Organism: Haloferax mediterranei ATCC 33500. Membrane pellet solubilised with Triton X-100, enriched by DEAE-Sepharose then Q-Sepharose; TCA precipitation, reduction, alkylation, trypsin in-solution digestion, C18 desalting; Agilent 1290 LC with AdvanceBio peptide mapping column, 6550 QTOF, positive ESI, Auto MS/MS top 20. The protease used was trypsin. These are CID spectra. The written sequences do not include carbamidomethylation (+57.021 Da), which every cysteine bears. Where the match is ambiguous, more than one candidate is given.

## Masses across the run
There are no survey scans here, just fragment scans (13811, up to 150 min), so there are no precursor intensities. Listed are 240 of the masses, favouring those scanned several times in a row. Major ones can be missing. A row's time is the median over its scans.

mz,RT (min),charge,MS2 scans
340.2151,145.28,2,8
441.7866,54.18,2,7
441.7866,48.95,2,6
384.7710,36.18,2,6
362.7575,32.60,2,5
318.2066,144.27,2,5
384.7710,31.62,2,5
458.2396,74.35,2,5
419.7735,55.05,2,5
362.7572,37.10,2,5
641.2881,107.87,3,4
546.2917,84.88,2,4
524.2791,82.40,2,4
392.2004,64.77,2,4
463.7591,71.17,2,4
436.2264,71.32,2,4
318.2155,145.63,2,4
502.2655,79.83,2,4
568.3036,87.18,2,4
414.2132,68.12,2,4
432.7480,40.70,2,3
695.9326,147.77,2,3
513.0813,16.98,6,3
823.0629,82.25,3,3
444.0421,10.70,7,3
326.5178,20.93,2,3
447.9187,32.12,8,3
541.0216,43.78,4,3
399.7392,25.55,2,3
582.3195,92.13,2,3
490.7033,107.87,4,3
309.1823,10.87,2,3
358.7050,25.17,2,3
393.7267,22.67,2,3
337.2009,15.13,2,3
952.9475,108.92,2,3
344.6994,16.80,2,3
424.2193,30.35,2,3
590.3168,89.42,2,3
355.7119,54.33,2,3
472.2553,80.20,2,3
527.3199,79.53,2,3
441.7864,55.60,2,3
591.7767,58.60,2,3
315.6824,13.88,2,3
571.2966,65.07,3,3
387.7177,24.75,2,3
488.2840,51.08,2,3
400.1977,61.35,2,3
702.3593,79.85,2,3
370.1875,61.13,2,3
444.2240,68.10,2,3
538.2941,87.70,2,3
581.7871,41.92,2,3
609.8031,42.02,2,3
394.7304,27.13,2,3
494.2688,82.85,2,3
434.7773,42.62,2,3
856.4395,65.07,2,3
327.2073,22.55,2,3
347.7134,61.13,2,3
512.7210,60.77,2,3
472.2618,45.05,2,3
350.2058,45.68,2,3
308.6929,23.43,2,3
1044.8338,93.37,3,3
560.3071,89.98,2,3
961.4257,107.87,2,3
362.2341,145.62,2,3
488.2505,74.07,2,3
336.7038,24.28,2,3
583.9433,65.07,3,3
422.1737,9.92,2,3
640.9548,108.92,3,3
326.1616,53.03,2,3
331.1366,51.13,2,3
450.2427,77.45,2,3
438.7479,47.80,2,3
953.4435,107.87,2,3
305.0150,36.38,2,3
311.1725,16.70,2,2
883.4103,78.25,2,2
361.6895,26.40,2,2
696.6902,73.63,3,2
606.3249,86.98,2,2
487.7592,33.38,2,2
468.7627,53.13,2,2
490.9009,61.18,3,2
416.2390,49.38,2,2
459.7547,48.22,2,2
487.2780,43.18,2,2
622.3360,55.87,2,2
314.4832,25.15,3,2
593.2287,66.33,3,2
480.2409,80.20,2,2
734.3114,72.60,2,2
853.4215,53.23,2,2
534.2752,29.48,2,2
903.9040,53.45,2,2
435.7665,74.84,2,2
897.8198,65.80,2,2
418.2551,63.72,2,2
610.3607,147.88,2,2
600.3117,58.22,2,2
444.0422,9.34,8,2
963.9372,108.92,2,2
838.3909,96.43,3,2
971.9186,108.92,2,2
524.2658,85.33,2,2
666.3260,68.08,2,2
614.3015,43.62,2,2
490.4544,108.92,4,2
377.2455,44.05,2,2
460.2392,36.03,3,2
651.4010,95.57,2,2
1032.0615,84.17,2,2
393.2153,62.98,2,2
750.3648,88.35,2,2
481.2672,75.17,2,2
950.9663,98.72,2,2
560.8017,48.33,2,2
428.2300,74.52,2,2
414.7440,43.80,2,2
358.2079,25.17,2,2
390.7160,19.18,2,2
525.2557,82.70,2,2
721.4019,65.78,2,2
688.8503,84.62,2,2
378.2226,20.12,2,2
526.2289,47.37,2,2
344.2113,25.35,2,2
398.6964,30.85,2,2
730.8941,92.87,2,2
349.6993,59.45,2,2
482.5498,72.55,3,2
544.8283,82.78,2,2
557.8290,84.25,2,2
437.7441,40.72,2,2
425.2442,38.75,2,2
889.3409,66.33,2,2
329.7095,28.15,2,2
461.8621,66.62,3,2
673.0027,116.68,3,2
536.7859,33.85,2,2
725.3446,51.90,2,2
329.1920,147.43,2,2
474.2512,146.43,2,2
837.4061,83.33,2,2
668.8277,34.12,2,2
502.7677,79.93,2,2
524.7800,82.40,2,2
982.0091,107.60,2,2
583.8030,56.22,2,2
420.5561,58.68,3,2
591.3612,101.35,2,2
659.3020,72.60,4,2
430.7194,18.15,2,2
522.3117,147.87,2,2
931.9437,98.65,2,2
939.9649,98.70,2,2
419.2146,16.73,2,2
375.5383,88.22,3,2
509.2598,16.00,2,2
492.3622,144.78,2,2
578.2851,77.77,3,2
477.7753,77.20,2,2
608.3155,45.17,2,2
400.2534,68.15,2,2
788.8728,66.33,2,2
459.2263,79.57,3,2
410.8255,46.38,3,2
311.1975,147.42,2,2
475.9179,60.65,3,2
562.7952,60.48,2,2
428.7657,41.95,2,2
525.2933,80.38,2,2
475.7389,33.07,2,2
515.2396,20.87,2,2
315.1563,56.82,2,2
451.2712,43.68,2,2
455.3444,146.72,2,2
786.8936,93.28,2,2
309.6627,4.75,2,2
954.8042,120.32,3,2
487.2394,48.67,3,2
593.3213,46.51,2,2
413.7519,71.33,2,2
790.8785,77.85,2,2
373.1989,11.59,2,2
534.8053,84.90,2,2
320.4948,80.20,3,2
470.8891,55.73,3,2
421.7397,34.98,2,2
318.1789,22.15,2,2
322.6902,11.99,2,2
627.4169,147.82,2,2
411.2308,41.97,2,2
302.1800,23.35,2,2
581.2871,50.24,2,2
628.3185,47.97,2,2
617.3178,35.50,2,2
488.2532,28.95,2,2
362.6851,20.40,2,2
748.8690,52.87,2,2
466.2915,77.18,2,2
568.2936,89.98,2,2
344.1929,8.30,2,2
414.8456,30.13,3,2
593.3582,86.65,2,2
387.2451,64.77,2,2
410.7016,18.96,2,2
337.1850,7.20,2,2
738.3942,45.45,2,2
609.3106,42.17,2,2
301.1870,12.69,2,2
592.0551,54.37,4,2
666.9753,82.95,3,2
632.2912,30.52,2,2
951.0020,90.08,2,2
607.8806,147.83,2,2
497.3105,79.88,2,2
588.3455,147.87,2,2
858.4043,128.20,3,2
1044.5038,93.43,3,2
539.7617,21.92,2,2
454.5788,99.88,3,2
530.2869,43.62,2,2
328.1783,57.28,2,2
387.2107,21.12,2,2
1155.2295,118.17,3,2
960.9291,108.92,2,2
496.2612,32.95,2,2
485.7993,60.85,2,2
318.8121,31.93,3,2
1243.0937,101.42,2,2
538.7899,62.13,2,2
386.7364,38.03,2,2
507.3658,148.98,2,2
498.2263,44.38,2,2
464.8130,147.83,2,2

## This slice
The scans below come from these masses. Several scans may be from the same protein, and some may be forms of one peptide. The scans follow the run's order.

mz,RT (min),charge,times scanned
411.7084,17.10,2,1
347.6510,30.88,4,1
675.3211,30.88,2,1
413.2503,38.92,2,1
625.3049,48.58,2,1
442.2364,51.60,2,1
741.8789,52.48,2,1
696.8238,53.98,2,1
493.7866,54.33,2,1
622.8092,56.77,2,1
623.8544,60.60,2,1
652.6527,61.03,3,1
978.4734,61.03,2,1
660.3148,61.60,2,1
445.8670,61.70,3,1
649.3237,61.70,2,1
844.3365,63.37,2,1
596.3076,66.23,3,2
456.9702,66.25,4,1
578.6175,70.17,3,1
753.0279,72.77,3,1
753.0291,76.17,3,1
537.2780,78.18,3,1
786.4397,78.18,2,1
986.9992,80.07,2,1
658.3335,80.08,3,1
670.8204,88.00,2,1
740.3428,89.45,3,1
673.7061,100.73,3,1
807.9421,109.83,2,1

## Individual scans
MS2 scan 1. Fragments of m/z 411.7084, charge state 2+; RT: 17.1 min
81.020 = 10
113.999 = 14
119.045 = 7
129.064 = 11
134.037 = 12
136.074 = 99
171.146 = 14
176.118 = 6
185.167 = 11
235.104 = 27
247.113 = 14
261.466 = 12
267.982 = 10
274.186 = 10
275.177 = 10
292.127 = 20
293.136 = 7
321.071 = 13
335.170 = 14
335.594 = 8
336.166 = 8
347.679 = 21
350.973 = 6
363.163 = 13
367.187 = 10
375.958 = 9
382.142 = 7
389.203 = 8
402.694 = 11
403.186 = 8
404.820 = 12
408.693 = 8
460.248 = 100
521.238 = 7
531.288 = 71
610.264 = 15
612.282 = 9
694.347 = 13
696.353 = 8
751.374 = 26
Marked peaks: {"274.186": "y(2) +VR", "460.248": "y(4) +AD", "531.288": "y(5) +A", "694.347": "y(6) +Y", "347.679": "y(6)++", "751.374": "y(7) +G", "129.064": "b(2) +AG", "292.127": "b(3) +Y", "363.163": "b(4) +A", "367.187": "y(7)-H2O++", "335.170": "a(4)", "235.104": "int(YA)", "136.074": "imm Y"}
Proposed peptide: AGYAADVR [0.98]

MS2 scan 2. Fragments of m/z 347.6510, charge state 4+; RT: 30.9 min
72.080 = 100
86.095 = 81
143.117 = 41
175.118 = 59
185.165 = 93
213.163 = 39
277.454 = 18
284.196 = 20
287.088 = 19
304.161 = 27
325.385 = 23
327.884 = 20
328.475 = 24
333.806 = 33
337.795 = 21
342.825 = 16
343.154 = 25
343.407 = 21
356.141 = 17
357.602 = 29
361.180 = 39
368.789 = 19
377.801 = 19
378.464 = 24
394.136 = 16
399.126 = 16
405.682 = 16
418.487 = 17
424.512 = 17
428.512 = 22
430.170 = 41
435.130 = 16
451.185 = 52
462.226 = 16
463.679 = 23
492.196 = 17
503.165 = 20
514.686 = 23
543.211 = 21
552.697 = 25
Marked peaks: {"175.118": "y(1) +R", "304.161": "y(2) +E", "361.180": "y(3) +G", "462.226": "y(4) +T", "503.165": "y(8)++", "552.697": "y(9)++ +V", "213.163": "b(2) +VI", "284.196": "b(3) +A", "185.165": "a(2)", "343.154": "p-H2O++++", "72.080": "imm V", "86.095": "imm L/I", "343.407": "p-H2O++++ iso1"}
Proposed peptide: VIAVTCEDTGER with a calcium ion in place of two protons (+37.947 Da); the site is not settled [0.90]

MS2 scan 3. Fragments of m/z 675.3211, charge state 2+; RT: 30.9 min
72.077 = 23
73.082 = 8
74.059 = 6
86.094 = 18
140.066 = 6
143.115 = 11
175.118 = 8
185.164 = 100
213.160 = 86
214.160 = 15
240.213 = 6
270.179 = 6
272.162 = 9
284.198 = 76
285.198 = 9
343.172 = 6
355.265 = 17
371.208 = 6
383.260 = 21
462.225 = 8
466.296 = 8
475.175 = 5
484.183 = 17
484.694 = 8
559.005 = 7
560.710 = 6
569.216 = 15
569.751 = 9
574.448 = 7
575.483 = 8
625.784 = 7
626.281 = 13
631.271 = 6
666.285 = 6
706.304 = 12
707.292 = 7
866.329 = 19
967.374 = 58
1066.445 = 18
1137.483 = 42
Relative to scan 2, this peptide measures about 37.95 Da lighter. The peaks in common include scan 2's b(2), b(3), y(1) and y(4).
Marked peaks: {"175.118": "y(1) +R", "462.225": "y(4) +TGE", "706.304": "y(6) +ED", "866.329": "y(7) +C", "967.374": "y(8) +T", "1066.445": "y(9) +V", "1137.483": "y(10) +A", "625.784": "y(11)++ +I", "213.160": "b(2) +VI", "284.198": "b(3) +A", "383.260": "b(4) +V", "343.172": "y(3)-H2O", "466.296": "b(5)-H2O", "185.164": "a(2)", "272.162": "int(AVT)", "74.059": "imm T", "86.094": "imm L/I"}
Proposed peptide: VIAVTCEDTGER [0.99]

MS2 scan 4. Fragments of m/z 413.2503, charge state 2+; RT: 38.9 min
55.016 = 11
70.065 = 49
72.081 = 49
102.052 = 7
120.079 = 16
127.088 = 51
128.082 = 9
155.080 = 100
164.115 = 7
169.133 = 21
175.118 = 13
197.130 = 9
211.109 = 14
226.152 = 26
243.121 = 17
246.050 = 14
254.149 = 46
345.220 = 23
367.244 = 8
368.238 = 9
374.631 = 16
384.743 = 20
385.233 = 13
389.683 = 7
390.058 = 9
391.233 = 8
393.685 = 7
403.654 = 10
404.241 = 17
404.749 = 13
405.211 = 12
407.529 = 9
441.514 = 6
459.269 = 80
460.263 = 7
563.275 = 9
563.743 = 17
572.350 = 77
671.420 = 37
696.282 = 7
Marked peaks: {"175.118": "y(1) +R", "345.220": "y(3) +GL", "459.269": "y(4) +N", "572.350": "y(5) +L", "671.420": "y(6) +V", "384.743": "y(7)++ +P", "155.080": "b(2) +GP", "254.149": "b(3) +V", "127.088": "a(2)", "226.152": "a(3)", "404.241": "p-H2O++", "70.065": "imm P", "72.081": "imm V"}
Proposed peptide: GPVLNGLR [0.99]

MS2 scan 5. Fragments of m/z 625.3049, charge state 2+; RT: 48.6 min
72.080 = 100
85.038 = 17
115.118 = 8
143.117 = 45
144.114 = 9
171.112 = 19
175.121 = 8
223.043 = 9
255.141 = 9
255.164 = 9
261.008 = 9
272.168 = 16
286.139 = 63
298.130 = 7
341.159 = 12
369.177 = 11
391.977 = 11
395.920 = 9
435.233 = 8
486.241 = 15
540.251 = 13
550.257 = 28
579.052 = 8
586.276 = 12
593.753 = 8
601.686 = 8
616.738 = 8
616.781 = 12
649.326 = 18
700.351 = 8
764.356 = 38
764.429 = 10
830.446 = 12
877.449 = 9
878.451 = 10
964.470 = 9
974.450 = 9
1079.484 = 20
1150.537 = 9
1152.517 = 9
Marked peaks: {"175.121": "y(1) +R", "272.168": "y(2) +P", "435.233": "y(3) +Y", "550.257": "y(4) +D", "649.326": "y(5) +V", "764.356": "y(6) +D", "877.449": "y(7) +L", "964.470": "y(8) +S", "1079.484": "y(9) +D", "540.251": "y(9)++", "1150.537": "y(10) +A", "171.112": "b(2) +VA", "286.139": "b(3) +D", "700.351": "b(7)", "255.141": "y(2)-NH3", "143.117": "a(2)", "616.781": "p-NH3++", "72.080": "imm V"}
Proposed peptide: VADSLDVDYPR [0.99]

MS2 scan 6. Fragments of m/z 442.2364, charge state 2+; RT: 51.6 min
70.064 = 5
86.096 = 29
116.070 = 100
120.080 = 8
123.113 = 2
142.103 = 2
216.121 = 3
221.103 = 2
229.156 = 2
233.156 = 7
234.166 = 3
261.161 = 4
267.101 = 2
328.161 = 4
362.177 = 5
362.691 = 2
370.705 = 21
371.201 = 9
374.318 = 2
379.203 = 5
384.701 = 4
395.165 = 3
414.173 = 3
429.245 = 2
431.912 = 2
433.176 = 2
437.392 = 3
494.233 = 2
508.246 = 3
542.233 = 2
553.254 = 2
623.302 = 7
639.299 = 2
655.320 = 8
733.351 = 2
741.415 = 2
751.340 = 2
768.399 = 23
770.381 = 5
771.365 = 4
Marked peaks: {"116.070": "y(1) +P", "229.156": "y(2) +L", "623.302": "y(5) +EHQ", "770.381": "y(6) +F", "261.161": "b(2) +LF", "655.320": "b(5) +EHQ", "328.161": "b(5)++", "768.399": "b(6) +L", "384.701": "b(6)++", "395.165": "int(EHQ)", "414.173": "int(FEH)", "508.246": "int(EHQL)", "542.233": "int(FEHQ)", "70.064": "imm P", "86.096": "imm L/I", "120.080": "imm F"}
Proposed peptide: LFEHQLP [0.75]

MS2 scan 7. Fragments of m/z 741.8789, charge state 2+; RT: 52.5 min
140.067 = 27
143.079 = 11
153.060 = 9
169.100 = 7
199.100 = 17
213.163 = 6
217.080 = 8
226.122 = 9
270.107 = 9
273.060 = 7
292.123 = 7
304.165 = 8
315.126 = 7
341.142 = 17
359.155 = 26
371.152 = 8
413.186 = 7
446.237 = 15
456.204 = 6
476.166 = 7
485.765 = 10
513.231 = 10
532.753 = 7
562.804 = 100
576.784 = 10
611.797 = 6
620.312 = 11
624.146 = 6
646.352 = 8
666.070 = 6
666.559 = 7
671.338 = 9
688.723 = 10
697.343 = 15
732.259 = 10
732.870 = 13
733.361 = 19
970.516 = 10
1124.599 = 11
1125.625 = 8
Marked peaks: {"304.165": "y(2) +ER", "446.237": "y(4) +AA", "646.352": "y(6) +LS", "970.516": "y(9) +PLN", "485.765": "y(9)++", "1124.599": "y(11) +PG", "562.804": "y(11)++", "620.312": "y(12)++ +D", "143.079": "b(2) +AA", "359.155": "b(4) +TD", "456.204": "b(5) +P", "513.231": "b(6) +G", "611.797": "y(12)-NH3++", "697.343": "y(14)-H2O++", "226.122": "b(3)-H2O", "341.142": "b(4)-H2O", "732.870": "p-H2O++", "733.361": "p-NH3++", "217.080": "int(TD)", "270.107": "int(DPG)", "371.152": "int(TDPG)"}
Proposed peptide: AATDPGPLNLSAAER [0.99]

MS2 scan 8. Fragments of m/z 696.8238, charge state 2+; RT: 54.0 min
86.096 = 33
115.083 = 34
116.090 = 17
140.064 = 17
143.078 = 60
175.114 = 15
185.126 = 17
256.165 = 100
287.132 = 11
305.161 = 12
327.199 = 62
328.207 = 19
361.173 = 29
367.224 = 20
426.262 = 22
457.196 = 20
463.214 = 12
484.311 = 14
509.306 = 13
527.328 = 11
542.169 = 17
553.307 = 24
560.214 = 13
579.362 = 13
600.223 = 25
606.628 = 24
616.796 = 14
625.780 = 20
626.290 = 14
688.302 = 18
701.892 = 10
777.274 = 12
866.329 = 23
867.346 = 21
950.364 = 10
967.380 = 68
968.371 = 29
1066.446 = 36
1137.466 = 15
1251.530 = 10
Marked peaks: {"866.329": "y(7)", "967.380": "y(8) +T", "1066.446": "y(9) +V", "1137.466": "y(10) +A", "625.780": "y(11)++ +I", "256.165": "b(2) +[+43.0058]-VI", "327.199": "b(3) +A", "527.328": "b(5) +VT", "287.132": "y(2)-NH3", "950.364": "y(8)-NH3", "509.306": "b(5)-H2O", "688.302": "p-NH3++", "185.126": "int(IA)", "86.096": "imm L/I"}
Proposed peptide: [+43.0058]-VIAVTCEDTGER [0.40]

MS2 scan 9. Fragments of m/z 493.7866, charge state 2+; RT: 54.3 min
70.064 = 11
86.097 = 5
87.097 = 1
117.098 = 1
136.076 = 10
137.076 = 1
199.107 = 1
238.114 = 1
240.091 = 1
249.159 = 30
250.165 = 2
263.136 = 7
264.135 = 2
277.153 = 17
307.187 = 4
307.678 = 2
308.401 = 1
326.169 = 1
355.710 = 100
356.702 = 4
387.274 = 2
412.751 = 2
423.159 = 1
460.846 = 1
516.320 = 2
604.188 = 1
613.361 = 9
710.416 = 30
Marked peaks: {"387.274": "y(3) +VLR", "516.320": "y(4) +E", "613.361": "y(5) +P", "307.187": "y(5)++", "710.416": "y(6) +P", "355.710": "y(6)++", "277.153": "b(2) +YL", "249.159": "a(2)", "326.169": "int(PEV)", "70.064": "imm P", "86.097": "imm L/I", "136.076": "imm Y"}
Proposed peptide: YLPPEVLR [0.98]

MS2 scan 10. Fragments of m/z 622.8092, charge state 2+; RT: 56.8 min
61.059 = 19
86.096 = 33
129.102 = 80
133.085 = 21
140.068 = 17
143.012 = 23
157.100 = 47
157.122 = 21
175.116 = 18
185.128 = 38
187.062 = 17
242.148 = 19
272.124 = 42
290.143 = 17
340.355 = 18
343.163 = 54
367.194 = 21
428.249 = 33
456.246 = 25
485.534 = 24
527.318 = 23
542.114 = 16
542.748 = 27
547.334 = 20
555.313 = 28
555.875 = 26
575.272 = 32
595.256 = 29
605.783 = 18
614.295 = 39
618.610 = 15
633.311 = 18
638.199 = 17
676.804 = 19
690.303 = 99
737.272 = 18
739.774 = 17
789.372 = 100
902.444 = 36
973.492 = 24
Marked peaks: {"175.116": "y(1) +R", "290.143": "y(2) +D", "575.272": "y(5) +GDL", "690.303": "y(6) +D", "789.372": "y(7) +V", "902.444": "y(8) +L", "973.492": "y(9) +A", "157.100": "b(2) +GV", "272.124": "b(3) +D", "343.163": "b(4) +A", "456.246": "b(5) +L", "555.313": "b(6) +V", "129.102": "a(2)", "428.249": "a(5)", "527.318": "a(6)", "614.295": "p-NH3++", "185.128": "int(AL)", "86.096": "imm L/I"}
Proposed peptide: GVDALVDGDLDR [0.99]

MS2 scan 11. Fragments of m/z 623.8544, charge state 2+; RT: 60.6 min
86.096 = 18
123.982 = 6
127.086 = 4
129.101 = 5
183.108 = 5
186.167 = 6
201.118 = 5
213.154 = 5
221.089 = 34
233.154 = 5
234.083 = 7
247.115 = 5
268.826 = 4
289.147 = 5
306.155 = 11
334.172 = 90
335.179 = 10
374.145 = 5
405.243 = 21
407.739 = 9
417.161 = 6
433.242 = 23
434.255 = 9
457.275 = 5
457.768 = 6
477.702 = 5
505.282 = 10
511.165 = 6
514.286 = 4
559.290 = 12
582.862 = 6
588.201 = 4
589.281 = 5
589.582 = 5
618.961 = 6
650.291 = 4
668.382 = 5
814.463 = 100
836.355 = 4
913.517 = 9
Marked peaks: {"814.463": "y(8)", "407.739": "y(8)++", "913.517": "y(9) +V", "457.275": "y(9)++", "221.089": "b(2) +GY", "334.172": "b(3) +L", "433.242": "b(4) +V", "129.101": "y(1)-H2O", "86.096": "imm L/I"}
Proposed peptide: GYLVPGTPTLTK [0.90]

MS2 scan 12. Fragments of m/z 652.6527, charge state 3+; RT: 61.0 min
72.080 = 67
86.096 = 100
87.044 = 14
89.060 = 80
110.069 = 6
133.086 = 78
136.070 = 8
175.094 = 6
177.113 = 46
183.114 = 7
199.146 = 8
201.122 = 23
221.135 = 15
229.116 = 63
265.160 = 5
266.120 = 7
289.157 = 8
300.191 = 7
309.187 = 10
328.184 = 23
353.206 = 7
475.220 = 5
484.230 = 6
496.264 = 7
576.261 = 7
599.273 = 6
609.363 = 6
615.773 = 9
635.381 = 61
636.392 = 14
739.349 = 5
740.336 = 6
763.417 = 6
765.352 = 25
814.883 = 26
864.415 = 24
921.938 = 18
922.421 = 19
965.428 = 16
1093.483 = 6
Marked peaks: {"289.157": "y(2) +NR", "475.220": "y(4) +GE", "576.261": "y(5) +T", "965.428": "y(8) +PEY", "1093.483": "y(9) +Q", "615.773": "y(10)++ +H", "765.352": "y(13)++ +DAL", "814.883": "y(14)++ +V", "864.415": "y(15)++ +V", "921.938": "y(16)++ +D", "229.116": "b(2) +ID", "328.184": "b(3) +V", "496.264": "b(9)++", "201.122": "a(2)", "300.191": "a(3)", "72.080": "imm V", "86.096": "imm L/I", "110.069": "imm H"}
Proposed peptide: IDVVDALHQPEYTGENR [0.99]

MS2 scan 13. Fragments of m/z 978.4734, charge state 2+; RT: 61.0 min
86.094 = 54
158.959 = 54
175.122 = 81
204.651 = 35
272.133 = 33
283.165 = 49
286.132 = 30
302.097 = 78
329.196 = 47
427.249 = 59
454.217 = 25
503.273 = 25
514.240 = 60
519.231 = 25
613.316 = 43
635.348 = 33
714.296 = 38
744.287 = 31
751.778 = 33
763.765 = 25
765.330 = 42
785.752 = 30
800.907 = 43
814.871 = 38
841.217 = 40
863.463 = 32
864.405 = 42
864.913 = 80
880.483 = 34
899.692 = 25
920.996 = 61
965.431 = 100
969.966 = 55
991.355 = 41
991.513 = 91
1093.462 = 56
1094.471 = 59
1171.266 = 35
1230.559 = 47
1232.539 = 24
The same neutral mass as scan 12, in a different charge state and at about the same time. Shared peaks include that scan's y(8), y(14)++ and y(15)++.
Marked peaks: {"175.122": "y(1) +R", "965.431": "y(8)", "1230.559": "y(10) +HQ", "814.871": "y(14)++", "864.405": "y(15)++ +V", "427.249": "b(4)", "613.316": "b(6) +DA", "863.463": "b(8) +LH", "991.513": "b(9) +Q", "272.133": "y(2)-NH3", "969.966": "p-NH3++", "86.094": "imm L/I", "864.913": "y(15)++ iso1"}
Proposed peptide: IDVVDALHQPEYTGENR [0.99]

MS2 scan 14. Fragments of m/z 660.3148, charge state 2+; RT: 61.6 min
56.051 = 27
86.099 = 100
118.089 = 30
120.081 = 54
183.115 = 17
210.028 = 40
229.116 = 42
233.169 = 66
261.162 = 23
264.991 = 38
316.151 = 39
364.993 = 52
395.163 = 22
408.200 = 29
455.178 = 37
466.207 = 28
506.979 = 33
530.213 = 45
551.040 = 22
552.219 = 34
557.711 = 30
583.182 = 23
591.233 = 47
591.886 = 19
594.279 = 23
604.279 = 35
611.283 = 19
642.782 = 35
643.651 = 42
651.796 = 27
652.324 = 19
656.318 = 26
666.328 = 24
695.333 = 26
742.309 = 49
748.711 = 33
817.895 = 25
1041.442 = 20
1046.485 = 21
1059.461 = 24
Marked peaks: nothing assigned
Proposed peptide: none found

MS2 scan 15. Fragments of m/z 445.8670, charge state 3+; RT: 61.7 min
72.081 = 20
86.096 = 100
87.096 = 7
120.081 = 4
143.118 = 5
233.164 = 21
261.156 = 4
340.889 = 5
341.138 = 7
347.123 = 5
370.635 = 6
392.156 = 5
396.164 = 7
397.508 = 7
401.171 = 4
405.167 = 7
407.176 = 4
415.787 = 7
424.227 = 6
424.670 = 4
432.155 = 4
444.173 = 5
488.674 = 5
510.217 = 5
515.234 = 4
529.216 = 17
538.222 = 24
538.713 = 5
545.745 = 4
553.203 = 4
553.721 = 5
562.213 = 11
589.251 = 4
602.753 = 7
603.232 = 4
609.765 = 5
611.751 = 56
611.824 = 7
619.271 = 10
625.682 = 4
Marked peaks: nothing assigned
Proposed peptide: unidentified

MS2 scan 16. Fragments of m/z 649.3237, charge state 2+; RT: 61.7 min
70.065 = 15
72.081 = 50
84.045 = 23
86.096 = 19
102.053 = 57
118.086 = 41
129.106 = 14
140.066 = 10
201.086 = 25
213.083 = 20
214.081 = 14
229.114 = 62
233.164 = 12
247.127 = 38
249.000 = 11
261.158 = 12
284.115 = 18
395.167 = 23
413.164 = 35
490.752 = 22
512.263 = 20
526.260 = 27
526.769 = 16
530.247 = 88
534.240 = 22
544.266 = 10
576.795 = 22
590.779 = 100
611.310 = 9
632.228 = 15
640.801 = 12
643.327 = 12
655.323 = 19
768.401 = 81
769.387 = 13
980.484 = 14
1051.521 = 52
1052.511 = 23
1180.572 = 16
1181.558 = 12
Marked peaks: {"118.086": "y(1) +V", "247.127": "y(2) +E", "530.247": "y(5) +PDA", "643.327": "y(6) +L", "261.158": "b(2) +LF", "655.323": "b(5) +EHQ", "768.401": "b(6) +L", "980.484": "b(8) +PD", "490.752": "b(8)++", "1051.521": "b(9) +A", "526.260": "b(9)++", "1180.572": "b(10) +E", "590.779": "b(10)++", "229.114": "y(2)-H2O", "233.164": "a(2)", "640.801": "p-NH3++", "201.086": "int(AE)", "395.167": "int(EHQ)", "413.164": "int(PDAE)", "70.065": "imm P", "72.081": "imm V", "84.045": "imm E-H2O", "86.096": "imm L/I", "102.053": "imm E"}
Proposed peptide: LFEHQLPDAEV [0.99]

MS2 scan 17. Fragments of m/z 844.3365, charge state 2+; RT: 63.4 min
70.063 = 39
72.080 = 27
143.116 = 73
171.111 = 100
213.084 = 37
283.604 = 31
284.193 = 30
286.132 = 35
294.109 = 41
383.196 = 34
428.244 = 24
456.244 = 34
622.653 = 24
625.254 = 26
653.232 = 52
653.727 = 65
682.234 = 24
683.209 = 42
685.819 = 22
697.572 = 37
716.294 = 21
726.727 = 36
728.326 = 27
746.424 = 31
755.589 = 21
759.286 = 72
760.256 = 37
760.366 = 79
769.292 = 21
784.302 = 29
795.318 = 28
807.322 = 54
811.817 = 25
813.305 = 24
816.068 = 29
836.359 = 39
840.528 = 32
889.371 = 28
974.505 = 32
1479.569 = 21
Marked peaks: nothing assigned
Proposed peptide: unidentified

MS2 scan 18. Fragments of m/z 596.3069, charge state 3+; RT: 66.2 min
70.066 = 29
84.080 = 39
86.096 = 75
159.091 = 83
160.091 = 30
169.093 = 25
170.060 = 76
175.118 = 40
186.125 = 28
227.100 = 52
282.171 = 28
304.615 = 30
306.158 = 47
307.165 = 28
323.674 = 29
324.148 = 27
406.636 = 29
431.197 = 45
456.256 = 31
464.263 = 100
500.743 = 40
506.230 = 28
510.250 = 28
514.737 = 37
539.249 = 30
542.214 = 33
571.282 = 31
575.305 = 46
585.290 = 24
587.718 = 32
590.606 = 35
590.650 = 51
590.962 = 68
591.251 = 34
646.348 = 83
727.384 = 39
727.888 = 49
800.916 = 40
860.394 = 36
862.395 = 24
Marked peaks: {"575.305": "y(7)", "646.348": "y(8) +A", "323.674": "y(8)++", "464.263": "y(11)++ +PAL", "727.384": "y(16)++", "800.916": "y(17)++ +F", "860.394": "b(7)", "514.737": "b(9)++ +PA", "571.282": "b(10)++ +L", "506.230": "b(9)-NH3++", "306.158": "a(2)", "227.100": "int(PE)", "70.066": "imm P", "84.080": "imm K-NH3", "86.096": "imm L/I", "159.091": "imm W", "727.888": "y(16)++ iso1"}
Proposed peptide: WFGKDPEPALASGLGGGK [0.90]

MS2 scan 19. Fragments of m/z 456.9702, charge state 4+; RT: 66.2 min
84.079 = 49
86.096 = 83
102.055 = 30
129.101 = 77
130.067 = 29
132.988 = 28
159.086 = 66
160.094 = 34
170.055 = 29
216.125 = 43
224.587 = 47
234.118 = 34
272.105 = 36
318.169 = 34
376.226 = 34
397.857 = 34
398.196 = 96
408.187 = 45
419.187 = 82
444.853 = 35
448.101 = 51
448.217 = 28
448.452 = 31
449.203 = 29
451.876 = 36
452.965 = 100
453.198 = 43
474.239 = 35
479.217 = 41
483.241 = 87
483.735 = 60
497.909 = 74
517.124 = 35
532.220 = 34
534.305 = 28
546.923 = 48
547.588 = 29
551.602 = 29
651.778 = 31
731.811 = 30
Marked peaks: nothing assigned
Proposed peptide: no peptide assigned

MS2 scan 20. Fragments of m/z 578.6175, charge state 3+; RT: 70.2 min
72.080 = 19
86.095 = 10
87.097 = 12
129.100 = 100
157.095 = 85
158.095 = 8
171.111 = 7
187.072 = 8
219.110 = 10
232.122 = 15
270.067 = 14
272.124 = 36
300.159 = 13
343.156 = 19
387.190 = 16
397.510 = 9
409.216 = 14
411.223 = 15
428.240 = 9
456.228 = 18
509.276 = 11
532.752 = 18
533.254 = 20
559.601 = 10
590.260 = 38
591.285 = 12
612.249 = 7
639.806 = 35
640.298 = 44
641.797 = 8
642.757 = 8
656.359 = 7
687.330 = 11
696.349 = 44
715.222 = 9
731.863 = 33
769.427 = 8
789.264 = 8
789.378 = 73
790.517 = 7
Relative to scan 10, the neutral mass is about 489.23 Da heavier. Shared peaks include scan 10's b(2), b(3) and b(4).
Marked peaks: {"532.752": "y(9)++", "590.260": "y(10)++ +D", "639.806": "y(11)++ +V", "696.349": "y(12)++ +L", "731.863": "y(13)++ +A", "789.378": "y(14)++ +D", "157.095": "b(2) +GV", "272.124": "b(3) +D", "343.156": "b(4) +A", "158.095": "y(1)-NH3", "687.330": "y(12)-H2O++", "129.100": "a(2)", "187.072": "int(DA)", "219.110": "int(AF)", "72.080": "imm V", "86.095": "imm L/I", "533.254": "y(9)++ iso1"}
Proposed peptide: GVDALVDGDLDRDAFR [0.90]

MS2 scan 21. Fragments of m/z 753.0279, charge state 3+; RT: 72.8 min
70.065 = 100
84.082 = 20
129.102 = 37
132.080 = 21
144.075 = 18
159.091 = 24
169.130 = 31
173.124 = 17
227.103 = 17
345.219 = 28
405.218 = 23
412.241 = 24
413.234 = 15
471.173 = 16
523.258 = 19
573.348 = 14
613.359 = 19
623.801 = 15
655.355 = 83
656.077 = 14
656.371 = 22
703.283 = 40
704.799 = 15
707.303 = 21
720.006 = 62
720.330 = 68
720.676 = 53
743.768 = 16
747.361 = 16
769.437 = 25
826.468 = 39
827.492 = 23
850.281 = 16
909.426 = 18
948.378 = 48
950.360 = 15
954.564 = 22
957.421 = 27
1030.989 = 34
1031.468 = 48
Marked peaks: {"345.219": "y(3) +GLR", "769.437": "y(7)", "826.468": "y(8) +G", "954.564": "y(9) +K", "655.355": "y(12)++ +PEE", "909.426": "y(16)++", "1030.989": "y(18)++ +GW", "720.006": "y(19)+++ +P", "948.378": "b(8)", "707.303": "b(12)-H2O++", "169.130": "a(2)", "747.361": "p-NH3+++", "471.173": "int(DPEE)", "70.065": "imm P", "159.091": "imm W"}
Proposed peptide: VPGWDDYDPEEKGPVLN[+0.9840]GLR [0.80]

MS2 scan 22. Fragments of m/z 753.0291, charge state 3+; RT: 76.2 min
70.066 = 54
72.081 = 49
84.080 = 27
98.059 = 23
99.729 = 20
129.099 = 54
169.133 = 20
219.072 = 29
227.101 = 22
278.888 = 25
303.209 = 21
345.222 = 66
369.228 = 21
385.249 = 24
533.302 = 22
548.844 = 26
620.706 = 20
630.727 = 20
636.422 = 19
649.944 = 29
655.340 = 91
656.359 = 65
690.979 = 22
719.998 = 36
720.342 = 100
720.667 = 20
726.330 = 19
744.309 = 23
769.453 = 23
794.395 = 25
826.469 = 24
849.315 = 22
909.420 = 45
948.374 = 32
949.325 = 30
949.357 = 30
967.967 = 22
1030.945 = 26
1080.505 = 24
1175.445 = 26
Marked peaks: {"345.222": "y(3) +GLR", "769.453": "y(7)", "826.469": "y(8) +G", "794.395": "y(14)++", "909.420": "y(16)++ +DD", "719.998": "y(19)+++ +PGW", "948.374": "b(8)", "533.302": "y(10)-H2O++", "169.133": "a(2)", "70.066": "imm P", "72.081": "imm V", "84.080": "imm K-NH3"}
Proposed peptide: VPGWDDYDPEEKGPVLN[+0.9840]GLR [0.85]

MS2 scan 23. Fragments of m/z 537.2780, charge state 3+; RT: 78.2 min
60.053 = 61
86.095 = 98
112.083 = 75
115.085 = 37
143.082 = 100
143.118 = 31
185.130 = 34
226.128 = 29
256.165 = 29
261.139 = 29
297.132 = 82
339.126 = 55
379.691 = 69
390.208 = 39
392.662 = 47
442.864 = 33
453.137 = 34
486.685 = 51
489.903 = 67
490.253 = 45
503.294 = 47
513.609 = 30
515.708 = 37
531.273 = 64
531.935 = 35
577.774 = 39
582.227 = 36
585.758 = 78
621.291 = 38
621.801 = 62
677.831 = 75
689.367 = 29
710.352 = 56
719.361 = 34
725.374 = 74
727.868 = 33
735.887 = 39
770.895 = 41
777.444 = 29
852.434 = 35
Marked peaks: {"390.208": "y(3) +QSR", "503.294": "y(4) +L", "621.291": "y(12)++", "677.831": "y(13)++ +I", "143.082": "b(2) +AA", "256.165": "b(3) +L", "725.374": "y(14)-H2O++", "115.085": "a(2)", "531.273": "p-H2O+++", "86.095": "imm L/I"}
Proposed peptide: AALIADVAASSVLQSR and a calcium ion in place of two protons (+37.947 Da), position not fixed by the fragments [0.40]

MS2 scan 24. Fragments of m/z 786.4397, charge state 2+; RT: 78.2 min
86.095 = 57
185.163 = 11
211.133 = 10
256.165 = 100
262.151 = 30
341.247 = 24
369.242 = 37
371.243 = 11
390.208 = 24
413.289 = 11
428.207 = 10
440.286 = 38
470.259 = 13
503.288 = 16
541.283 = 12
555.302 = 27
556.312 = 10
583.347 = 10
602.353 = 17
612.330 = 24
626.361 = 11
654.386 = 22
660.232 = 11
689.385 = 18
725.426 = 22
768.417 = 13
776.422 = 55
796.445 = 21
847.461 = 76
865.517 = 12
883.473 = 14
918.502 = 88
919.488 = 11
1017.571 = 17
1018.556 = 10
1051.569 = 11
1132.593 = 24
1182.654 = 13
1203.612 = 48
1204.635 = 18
Marked peaks: {"262.151": "y(2) +SR", "390.208": "y(3) +Q", "503.288": "y(4) +L", "602.353": "y(5) +V", "689.385": "y(6) +S", "776.422": "y(7) +S", "847.461": "y(8) +A", "918.502": "y(9) +A", "1017.571": "y(10) +V", "1132.593": "y(11) +D", "1203.612": "y(12) +A", "256.165": "b(3) +AAL", "369.242": "b(4) +I", "440.286": "b(5) +A", "654.386": "b(7) +DV", "725.426": "b(8) +A", "796.445": "b(9) +A", "883.473": "b(10) +S", "1182.654": "b(13) +SVL", "1051.569": "b(12)-H2O", "86.095": "imm L/I"}
Proposed peptide: AALIADVAASSVLQSR [0.99]

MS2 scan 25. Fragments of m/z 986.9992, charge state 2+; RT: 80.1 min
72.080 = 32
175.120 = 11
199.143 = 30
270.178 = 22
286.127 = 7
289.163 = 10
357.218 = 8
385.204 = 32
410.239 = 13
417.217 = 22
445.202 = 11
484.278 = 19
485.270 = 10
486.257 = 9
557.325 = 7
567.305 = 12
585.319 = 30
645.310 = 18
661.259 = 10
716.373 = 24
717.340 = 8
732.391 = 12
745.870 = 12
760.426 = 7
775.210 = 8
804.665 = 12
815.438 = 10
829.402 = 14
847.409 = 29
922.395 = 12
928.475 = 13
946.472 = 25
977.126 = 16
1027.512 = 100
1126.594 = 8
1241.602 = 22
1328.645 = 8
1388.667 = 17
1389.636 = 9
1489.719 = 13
Marked peaks: {"175.120": "y(1) +R", "289.163": "y(2) +N", "417.217": "y(3) +Q", "716.373": "y(6) +AEV", "815.438": "y(7) +V", "1027.512": "y(9) +PD", "1126.594": "y(10) +V", "1241.602": "y(11) +D", "1388.667": "y(12) +F", "1489.719": "y(13) +T", "199.143": "b(2) +VV", "270.178": "b(3) +A", "385.204": "b(4) +D", "484.278": "b(5) +V", "585.319": "b(6) +T", "732.391": "b(7) +F", "847.409": "b(8) +D", "946.472": "b(9) +V", "1328.645": "b(13)", "567.305": "b(6)-H2O", "829.402": "b(8)-H2O", "928.475": "b(9)-H2O", "557.325": "a(6)", "72.080": "imm V"}
Proposed peptide: VVADVTFDVPDVAEVQNR [0.99]

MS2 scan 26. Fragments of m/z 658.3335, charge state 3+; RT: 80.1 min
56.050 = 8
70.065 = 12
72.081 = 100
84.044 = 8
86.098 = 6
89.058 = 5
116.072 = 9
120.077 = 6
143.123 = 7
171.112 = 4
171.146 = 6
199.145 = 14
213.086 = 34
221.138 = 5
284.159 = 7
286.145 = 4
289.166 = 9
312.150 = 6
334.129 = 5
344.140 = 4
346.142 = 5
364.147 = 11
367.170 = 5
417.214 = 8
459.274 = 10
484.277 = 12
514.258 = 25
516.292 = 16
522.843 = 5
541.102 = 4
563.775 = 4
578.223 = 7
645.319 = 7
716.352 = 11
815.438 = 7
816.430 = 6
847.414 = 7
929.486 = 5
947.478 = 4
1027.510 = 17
The same neutral mass as scan 25, at another charge and at about the same time. Shared peaks include that scan's b(2), b(5), b(8), y(2), y(3), y(7) and y(9).
Marked peaks: {"289.166": "y(2) +NR", "417.214": "y(3) +Q", "516.292": "y(4) +V", "815.438": "y(7) +VAE", "1027.510": "y(9) +PD", "514.258": "y(9)++", "199.145": "b(2) +VV", "484.277": "b(5) +ADV", "847.414": "b(8) +TFD", "171.146": "a(2)", "171.112": "int(VA)", "213.086": "int(PD)", "70.065": "imm P", "72.081": "imm V", "84.044": "imm E-H2O"}
Proposed peptide: VVADVTFDVPDVAEVQNR [0.90]

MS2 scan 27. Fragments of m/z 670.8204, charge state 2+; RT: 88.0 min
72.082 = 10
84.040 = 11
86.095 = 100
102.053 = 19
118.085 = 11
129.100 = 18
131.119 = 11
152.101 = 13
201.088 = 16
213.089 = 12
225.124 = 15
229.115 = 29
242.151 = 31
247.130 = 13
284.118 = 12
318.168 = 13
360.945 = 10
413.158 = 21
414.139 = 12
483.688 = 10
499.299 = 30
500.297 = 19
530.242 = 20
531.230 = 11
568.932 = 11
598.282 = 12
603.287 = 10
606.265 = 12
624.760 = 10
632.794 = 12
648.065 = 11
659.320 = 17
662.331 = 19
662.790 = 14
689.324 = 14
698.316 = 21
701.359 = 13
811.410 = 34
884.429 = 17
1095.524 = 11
Relative to scan 16, the neutral mass is about 42.99 Da heavier. Recurring here: scan 16's y(1), y(2) and y(5). Shifted by that mass: that scan's b(5) to 698.316, b(6) to 811.410.
Marked peaks: {"118.085": "y(1) +V", "247.130": "y(2) +E", "318.168": "y(3) +A", "530.242": "y(5) +PD", "698.316": "b(5)", "811.410": "b(6) +L", "229.115": "y(2)-H2O", "603.287": "b(10)-H2O++", "129.100": "a(1)", "72.082": "imm V", "86.095": "imm L/I"}
Proposed peptide: [+43.0058]-LFEHQLPDAEV [0.85]

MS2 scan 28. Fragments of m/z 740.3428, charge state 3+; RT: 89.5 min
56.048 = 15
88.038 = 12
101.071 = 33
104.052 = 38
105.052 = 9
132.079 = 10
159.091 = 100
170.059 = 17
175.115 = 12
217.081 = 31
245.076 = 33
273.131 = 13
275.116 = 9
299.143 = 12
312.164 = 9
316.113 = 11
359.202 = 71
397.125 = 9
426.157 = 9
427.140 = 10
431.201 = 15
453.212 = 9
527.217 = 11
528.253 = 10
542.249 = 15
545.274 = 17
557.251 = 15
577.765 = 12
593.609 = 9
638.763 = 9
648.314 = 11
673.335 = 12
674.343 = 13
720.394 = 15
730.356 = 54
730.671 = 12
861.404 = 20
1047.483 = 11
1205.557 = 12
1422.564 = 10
Marked peaks: {"175.115": "y(1) +R", "359.202": "y(3) +PS", "545.274": "y(4) +W", "673.335": "y(5) +Q", "730.356": "y(6) +G", "861.404": "y(7) +M", "431.201": "y(7)++", "1047.483": "y(8) +W", "1205.557": "y(10) +SA", "245.076": "b(2) +DE", "316.113": "b(3) +A", "557.251": "b(5) +QI", "528.253": "y(4)-NH3", "426.157": "b(4)-H2O", "427.140": "b(4)-NH3", "88.038": "a(1)", "217.081": "a(2)", "101.071": "imm Q", "104.052": "imm M", "159.091": "imm W"}
Proposed peptide: DEAQILQSESAWMGQWPSR [0.99]

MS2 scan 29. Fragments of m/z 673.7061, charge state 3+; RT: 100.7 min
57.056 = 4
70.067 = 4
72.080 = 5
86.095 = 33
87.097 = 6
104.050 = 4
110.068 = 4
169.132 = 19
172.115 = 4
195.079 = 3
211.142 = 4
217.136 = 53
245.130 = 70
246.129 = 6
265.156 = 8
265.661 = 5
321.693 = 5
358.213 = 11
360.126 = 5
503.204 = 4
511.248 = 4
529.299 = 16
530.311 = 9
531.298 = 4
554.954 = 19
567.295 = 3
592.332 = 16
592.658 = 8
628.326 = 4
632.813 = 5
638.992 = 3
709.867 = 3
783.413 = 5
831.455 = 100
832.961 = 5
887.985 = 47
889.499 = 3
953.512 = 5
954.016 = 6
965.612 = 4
Marked peaks: {"529.299": "y(5)", "265.156": "y(5)++", "321.693": "y(6)++ +L", "965.612": "y(9) +PIL", "831.455": "y(15)++", "887.985": "y(16)++ +L", "592.332": "y(16)+++", "953.512": "y(17)++ +M", "245.130": "b(2) +IM", "358.213": "b(3) +L", "632.813": "b(11)++", "217.136": "a(2)", "211.142": "int(LP)", "70.067": "imm P", "72.080": "imm V", "86.095": "imm L/I", "104.050": "imm M", "110.068": "imm H", "954.016": "y(17)++ iso1"}
Proposed peptide: IMLPFEEHGPILLPGVTR [0.90]

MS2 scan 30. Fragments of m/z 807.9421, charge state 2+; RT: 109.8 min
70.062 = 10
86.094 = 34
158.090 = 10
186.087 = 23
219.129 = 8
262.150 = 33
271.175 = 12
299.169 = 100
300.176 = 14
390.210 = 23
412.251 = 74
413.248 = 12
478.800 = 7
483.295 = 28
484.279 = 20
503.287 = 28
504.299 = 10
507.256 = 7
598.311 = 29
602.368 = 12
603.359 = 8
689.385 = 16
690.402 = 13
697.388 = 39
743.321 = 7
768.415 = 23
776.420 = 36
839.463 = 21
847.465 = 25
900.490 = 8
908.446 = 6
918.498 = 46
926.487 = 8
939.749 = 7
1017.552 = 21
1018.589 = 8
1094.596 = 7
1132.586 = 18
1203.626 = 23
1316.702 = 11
Compared with scan 24, this peptide measures about 43.00 Da heavier. Shared peaks include that scan's y(5), y(6), y(7), y(8), y(9), y(10), y(11) and y(12). Shifted by that mass: that scan's b(3) to 299.169, b(4) to 412.251, b(5) to 483.295, b(7) to 697.388, b(8) to 768.415.
Marked peaks: {"262.150": "y(2) +SR", "390.210": "y(3) +Q", "503.287": "y(4) +L", "602.368": "y(5) +V", "689.385": "y(6) +S", "776.420": "y(7) +S", "847.465": "y(8) +A", "918.498": "y(9) +A", "1017.552": "y(10) +V", "1132.586": "y(11) +D", "1203.626": "y(12) +A", "1316.702": "y(13) +I", "186.087": "b(2) +[+43.0058]-AA", "299.169": "b(3) +L", "412.251": "b(4) +I", "483.295": "b(5) +A", "598.311": "b(6) +D", "697.388": "b(7) +V", "768.415": "b(8) +A", "839.463": "b(9) +A", "926.487": "b(10) +S", "900.490": "y(9)-H2O", "1094.596": "b(12)-H2O", "158.090": "a(2)", "271.175": "a(3)", "86.094": "imm L/I"}
Proposed peptide: [+43.0058]-AALIADVAASSVLQSR [0.90]

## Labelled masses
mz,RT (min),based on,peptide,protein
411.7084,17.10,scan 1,AGYAADVR,Zinc-dependent metalloprotease (I3R896)
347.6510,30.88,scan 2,VIAVTCEDTGER + a calcium ion in place of two protons (+37.947 Da) (site open),Uncharacterized protein (I3R9K6)
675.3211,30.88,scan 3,VIAVTCEDTGER,Uncharacterized protein (I3R9K6)
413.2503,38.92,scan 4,GPVLNGLR,Uncharacterized protein (I3R9K6)
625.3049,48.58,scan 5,VADSLDVDYPR,Zinc-dependent metalloprotease (I3R896)
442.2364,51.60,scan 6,LFEHQLP (uncertain),"Uncharacterized protein (I3R9K6), if the peptide is right"
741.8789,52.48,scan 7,AATDPGPLNLSAAER,Zinc-dependent metalloprotease (I3R896)
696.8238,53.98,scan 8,[+43.0058]-VIAVTCEDTGER (only a guess),"Uncharacterized protein (I3R9K6), if the peptide is right"
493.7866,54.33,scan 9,YLPPEVLR,Uncharacterized protein (I3R9K6)
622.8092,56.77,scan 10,GVDALVDGDLDR,Zinc-dependent metalloprotease (I3R896)
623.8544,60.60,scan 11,GYLVPGTPTLTK,Uncharacterized protein (I3R9K6)
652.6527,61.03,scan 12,IDVVDALHQPEYTGENR,Uncharacterized protein (I3R9K6)
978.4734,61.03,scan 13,IDVVDALHQPEYTGENR,Uncharacterized protein (I3R9K6)
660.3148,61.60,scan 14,unassigned,-
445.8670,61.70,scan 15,unassigned,-
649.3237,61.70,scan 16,LFEHQLPDAEV,Uncharacterized protein (I3R9K6)
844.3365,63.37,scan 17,unassigned,-
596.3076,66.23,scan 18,WFGKDPEPALASGLGGGK,Uncharacterized protein (I3R9K6)
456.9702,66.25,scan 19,unassigned,-
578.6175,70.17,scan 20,GVDALVDGDLDRDAFR,Zinc-dependent metalloprotease (I3R896)
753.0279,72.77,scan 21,VPGWDDYDPEEKGPVLN[+0.9840]GLR (uncertain),"Uncharacterized protein (I3R9K6), if the peptide is right"
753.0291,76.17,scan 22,VPGWDDYDPEEKGPVLN[+0.9840]GLR,Uncharacterized protein (I3R9K6)
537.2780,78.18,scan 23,AALIADVAASSVLQSR with a calcium ion in place of two protons (+37.947 Da); the site is not settled (only a guess),"Uncharacterized protein (I3R9K6), if the peptide is right"
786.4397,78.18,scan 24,AALIADVAASSVLQSR,Uncharacterized protein (I3R9K6)
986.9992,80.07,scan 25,VVADVTFDVPDVAEVQNR,Zinc-dependent metalloprotease (I3R896)
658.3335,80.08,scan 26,VVADVTFDVPDVAEVQNR,Zinc-dependent metalloprotease (I3R896)
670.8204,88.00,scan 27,[+43.0058]-LFEHQLPDAEV,Uncharacterized protein (I3R9K6)
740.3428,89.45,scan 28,DEAQILQSESAWMGQWPSR,Uncharacterized protein (I3R9K6)
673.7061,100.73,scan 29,IMLPFEEHGPILLPGVTR,Zinc-dependent metalloprotease (I3R896)
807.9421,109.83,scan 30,[+43.0058]-AALIADVAASSVLQSR,Uncharacterized protein (I3R9K6)

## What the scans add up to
- Scans 1, 5, 7, 10, 20, 25, 26 and 29: 7 peptides of Zinc-dependent metalloprotease (HFX_2780, I3R896). These scans cover residues 32-54, 62-79, 93-110, 156-166 and 199-214 of its 320 residues.
- Scans 2, 3, 4, 9, 11, 12, 13, 16, 18, 22, 24, 27, 28 and 30: 10 peptides of Uncharacterized protein (HFX_5081, I3R9K6). These scans cover residues 3-19, 61-72, 74-99, 222-276 and 305-327 of its 327 residues. Scans 6, 8, 21 and 23 may belong here too.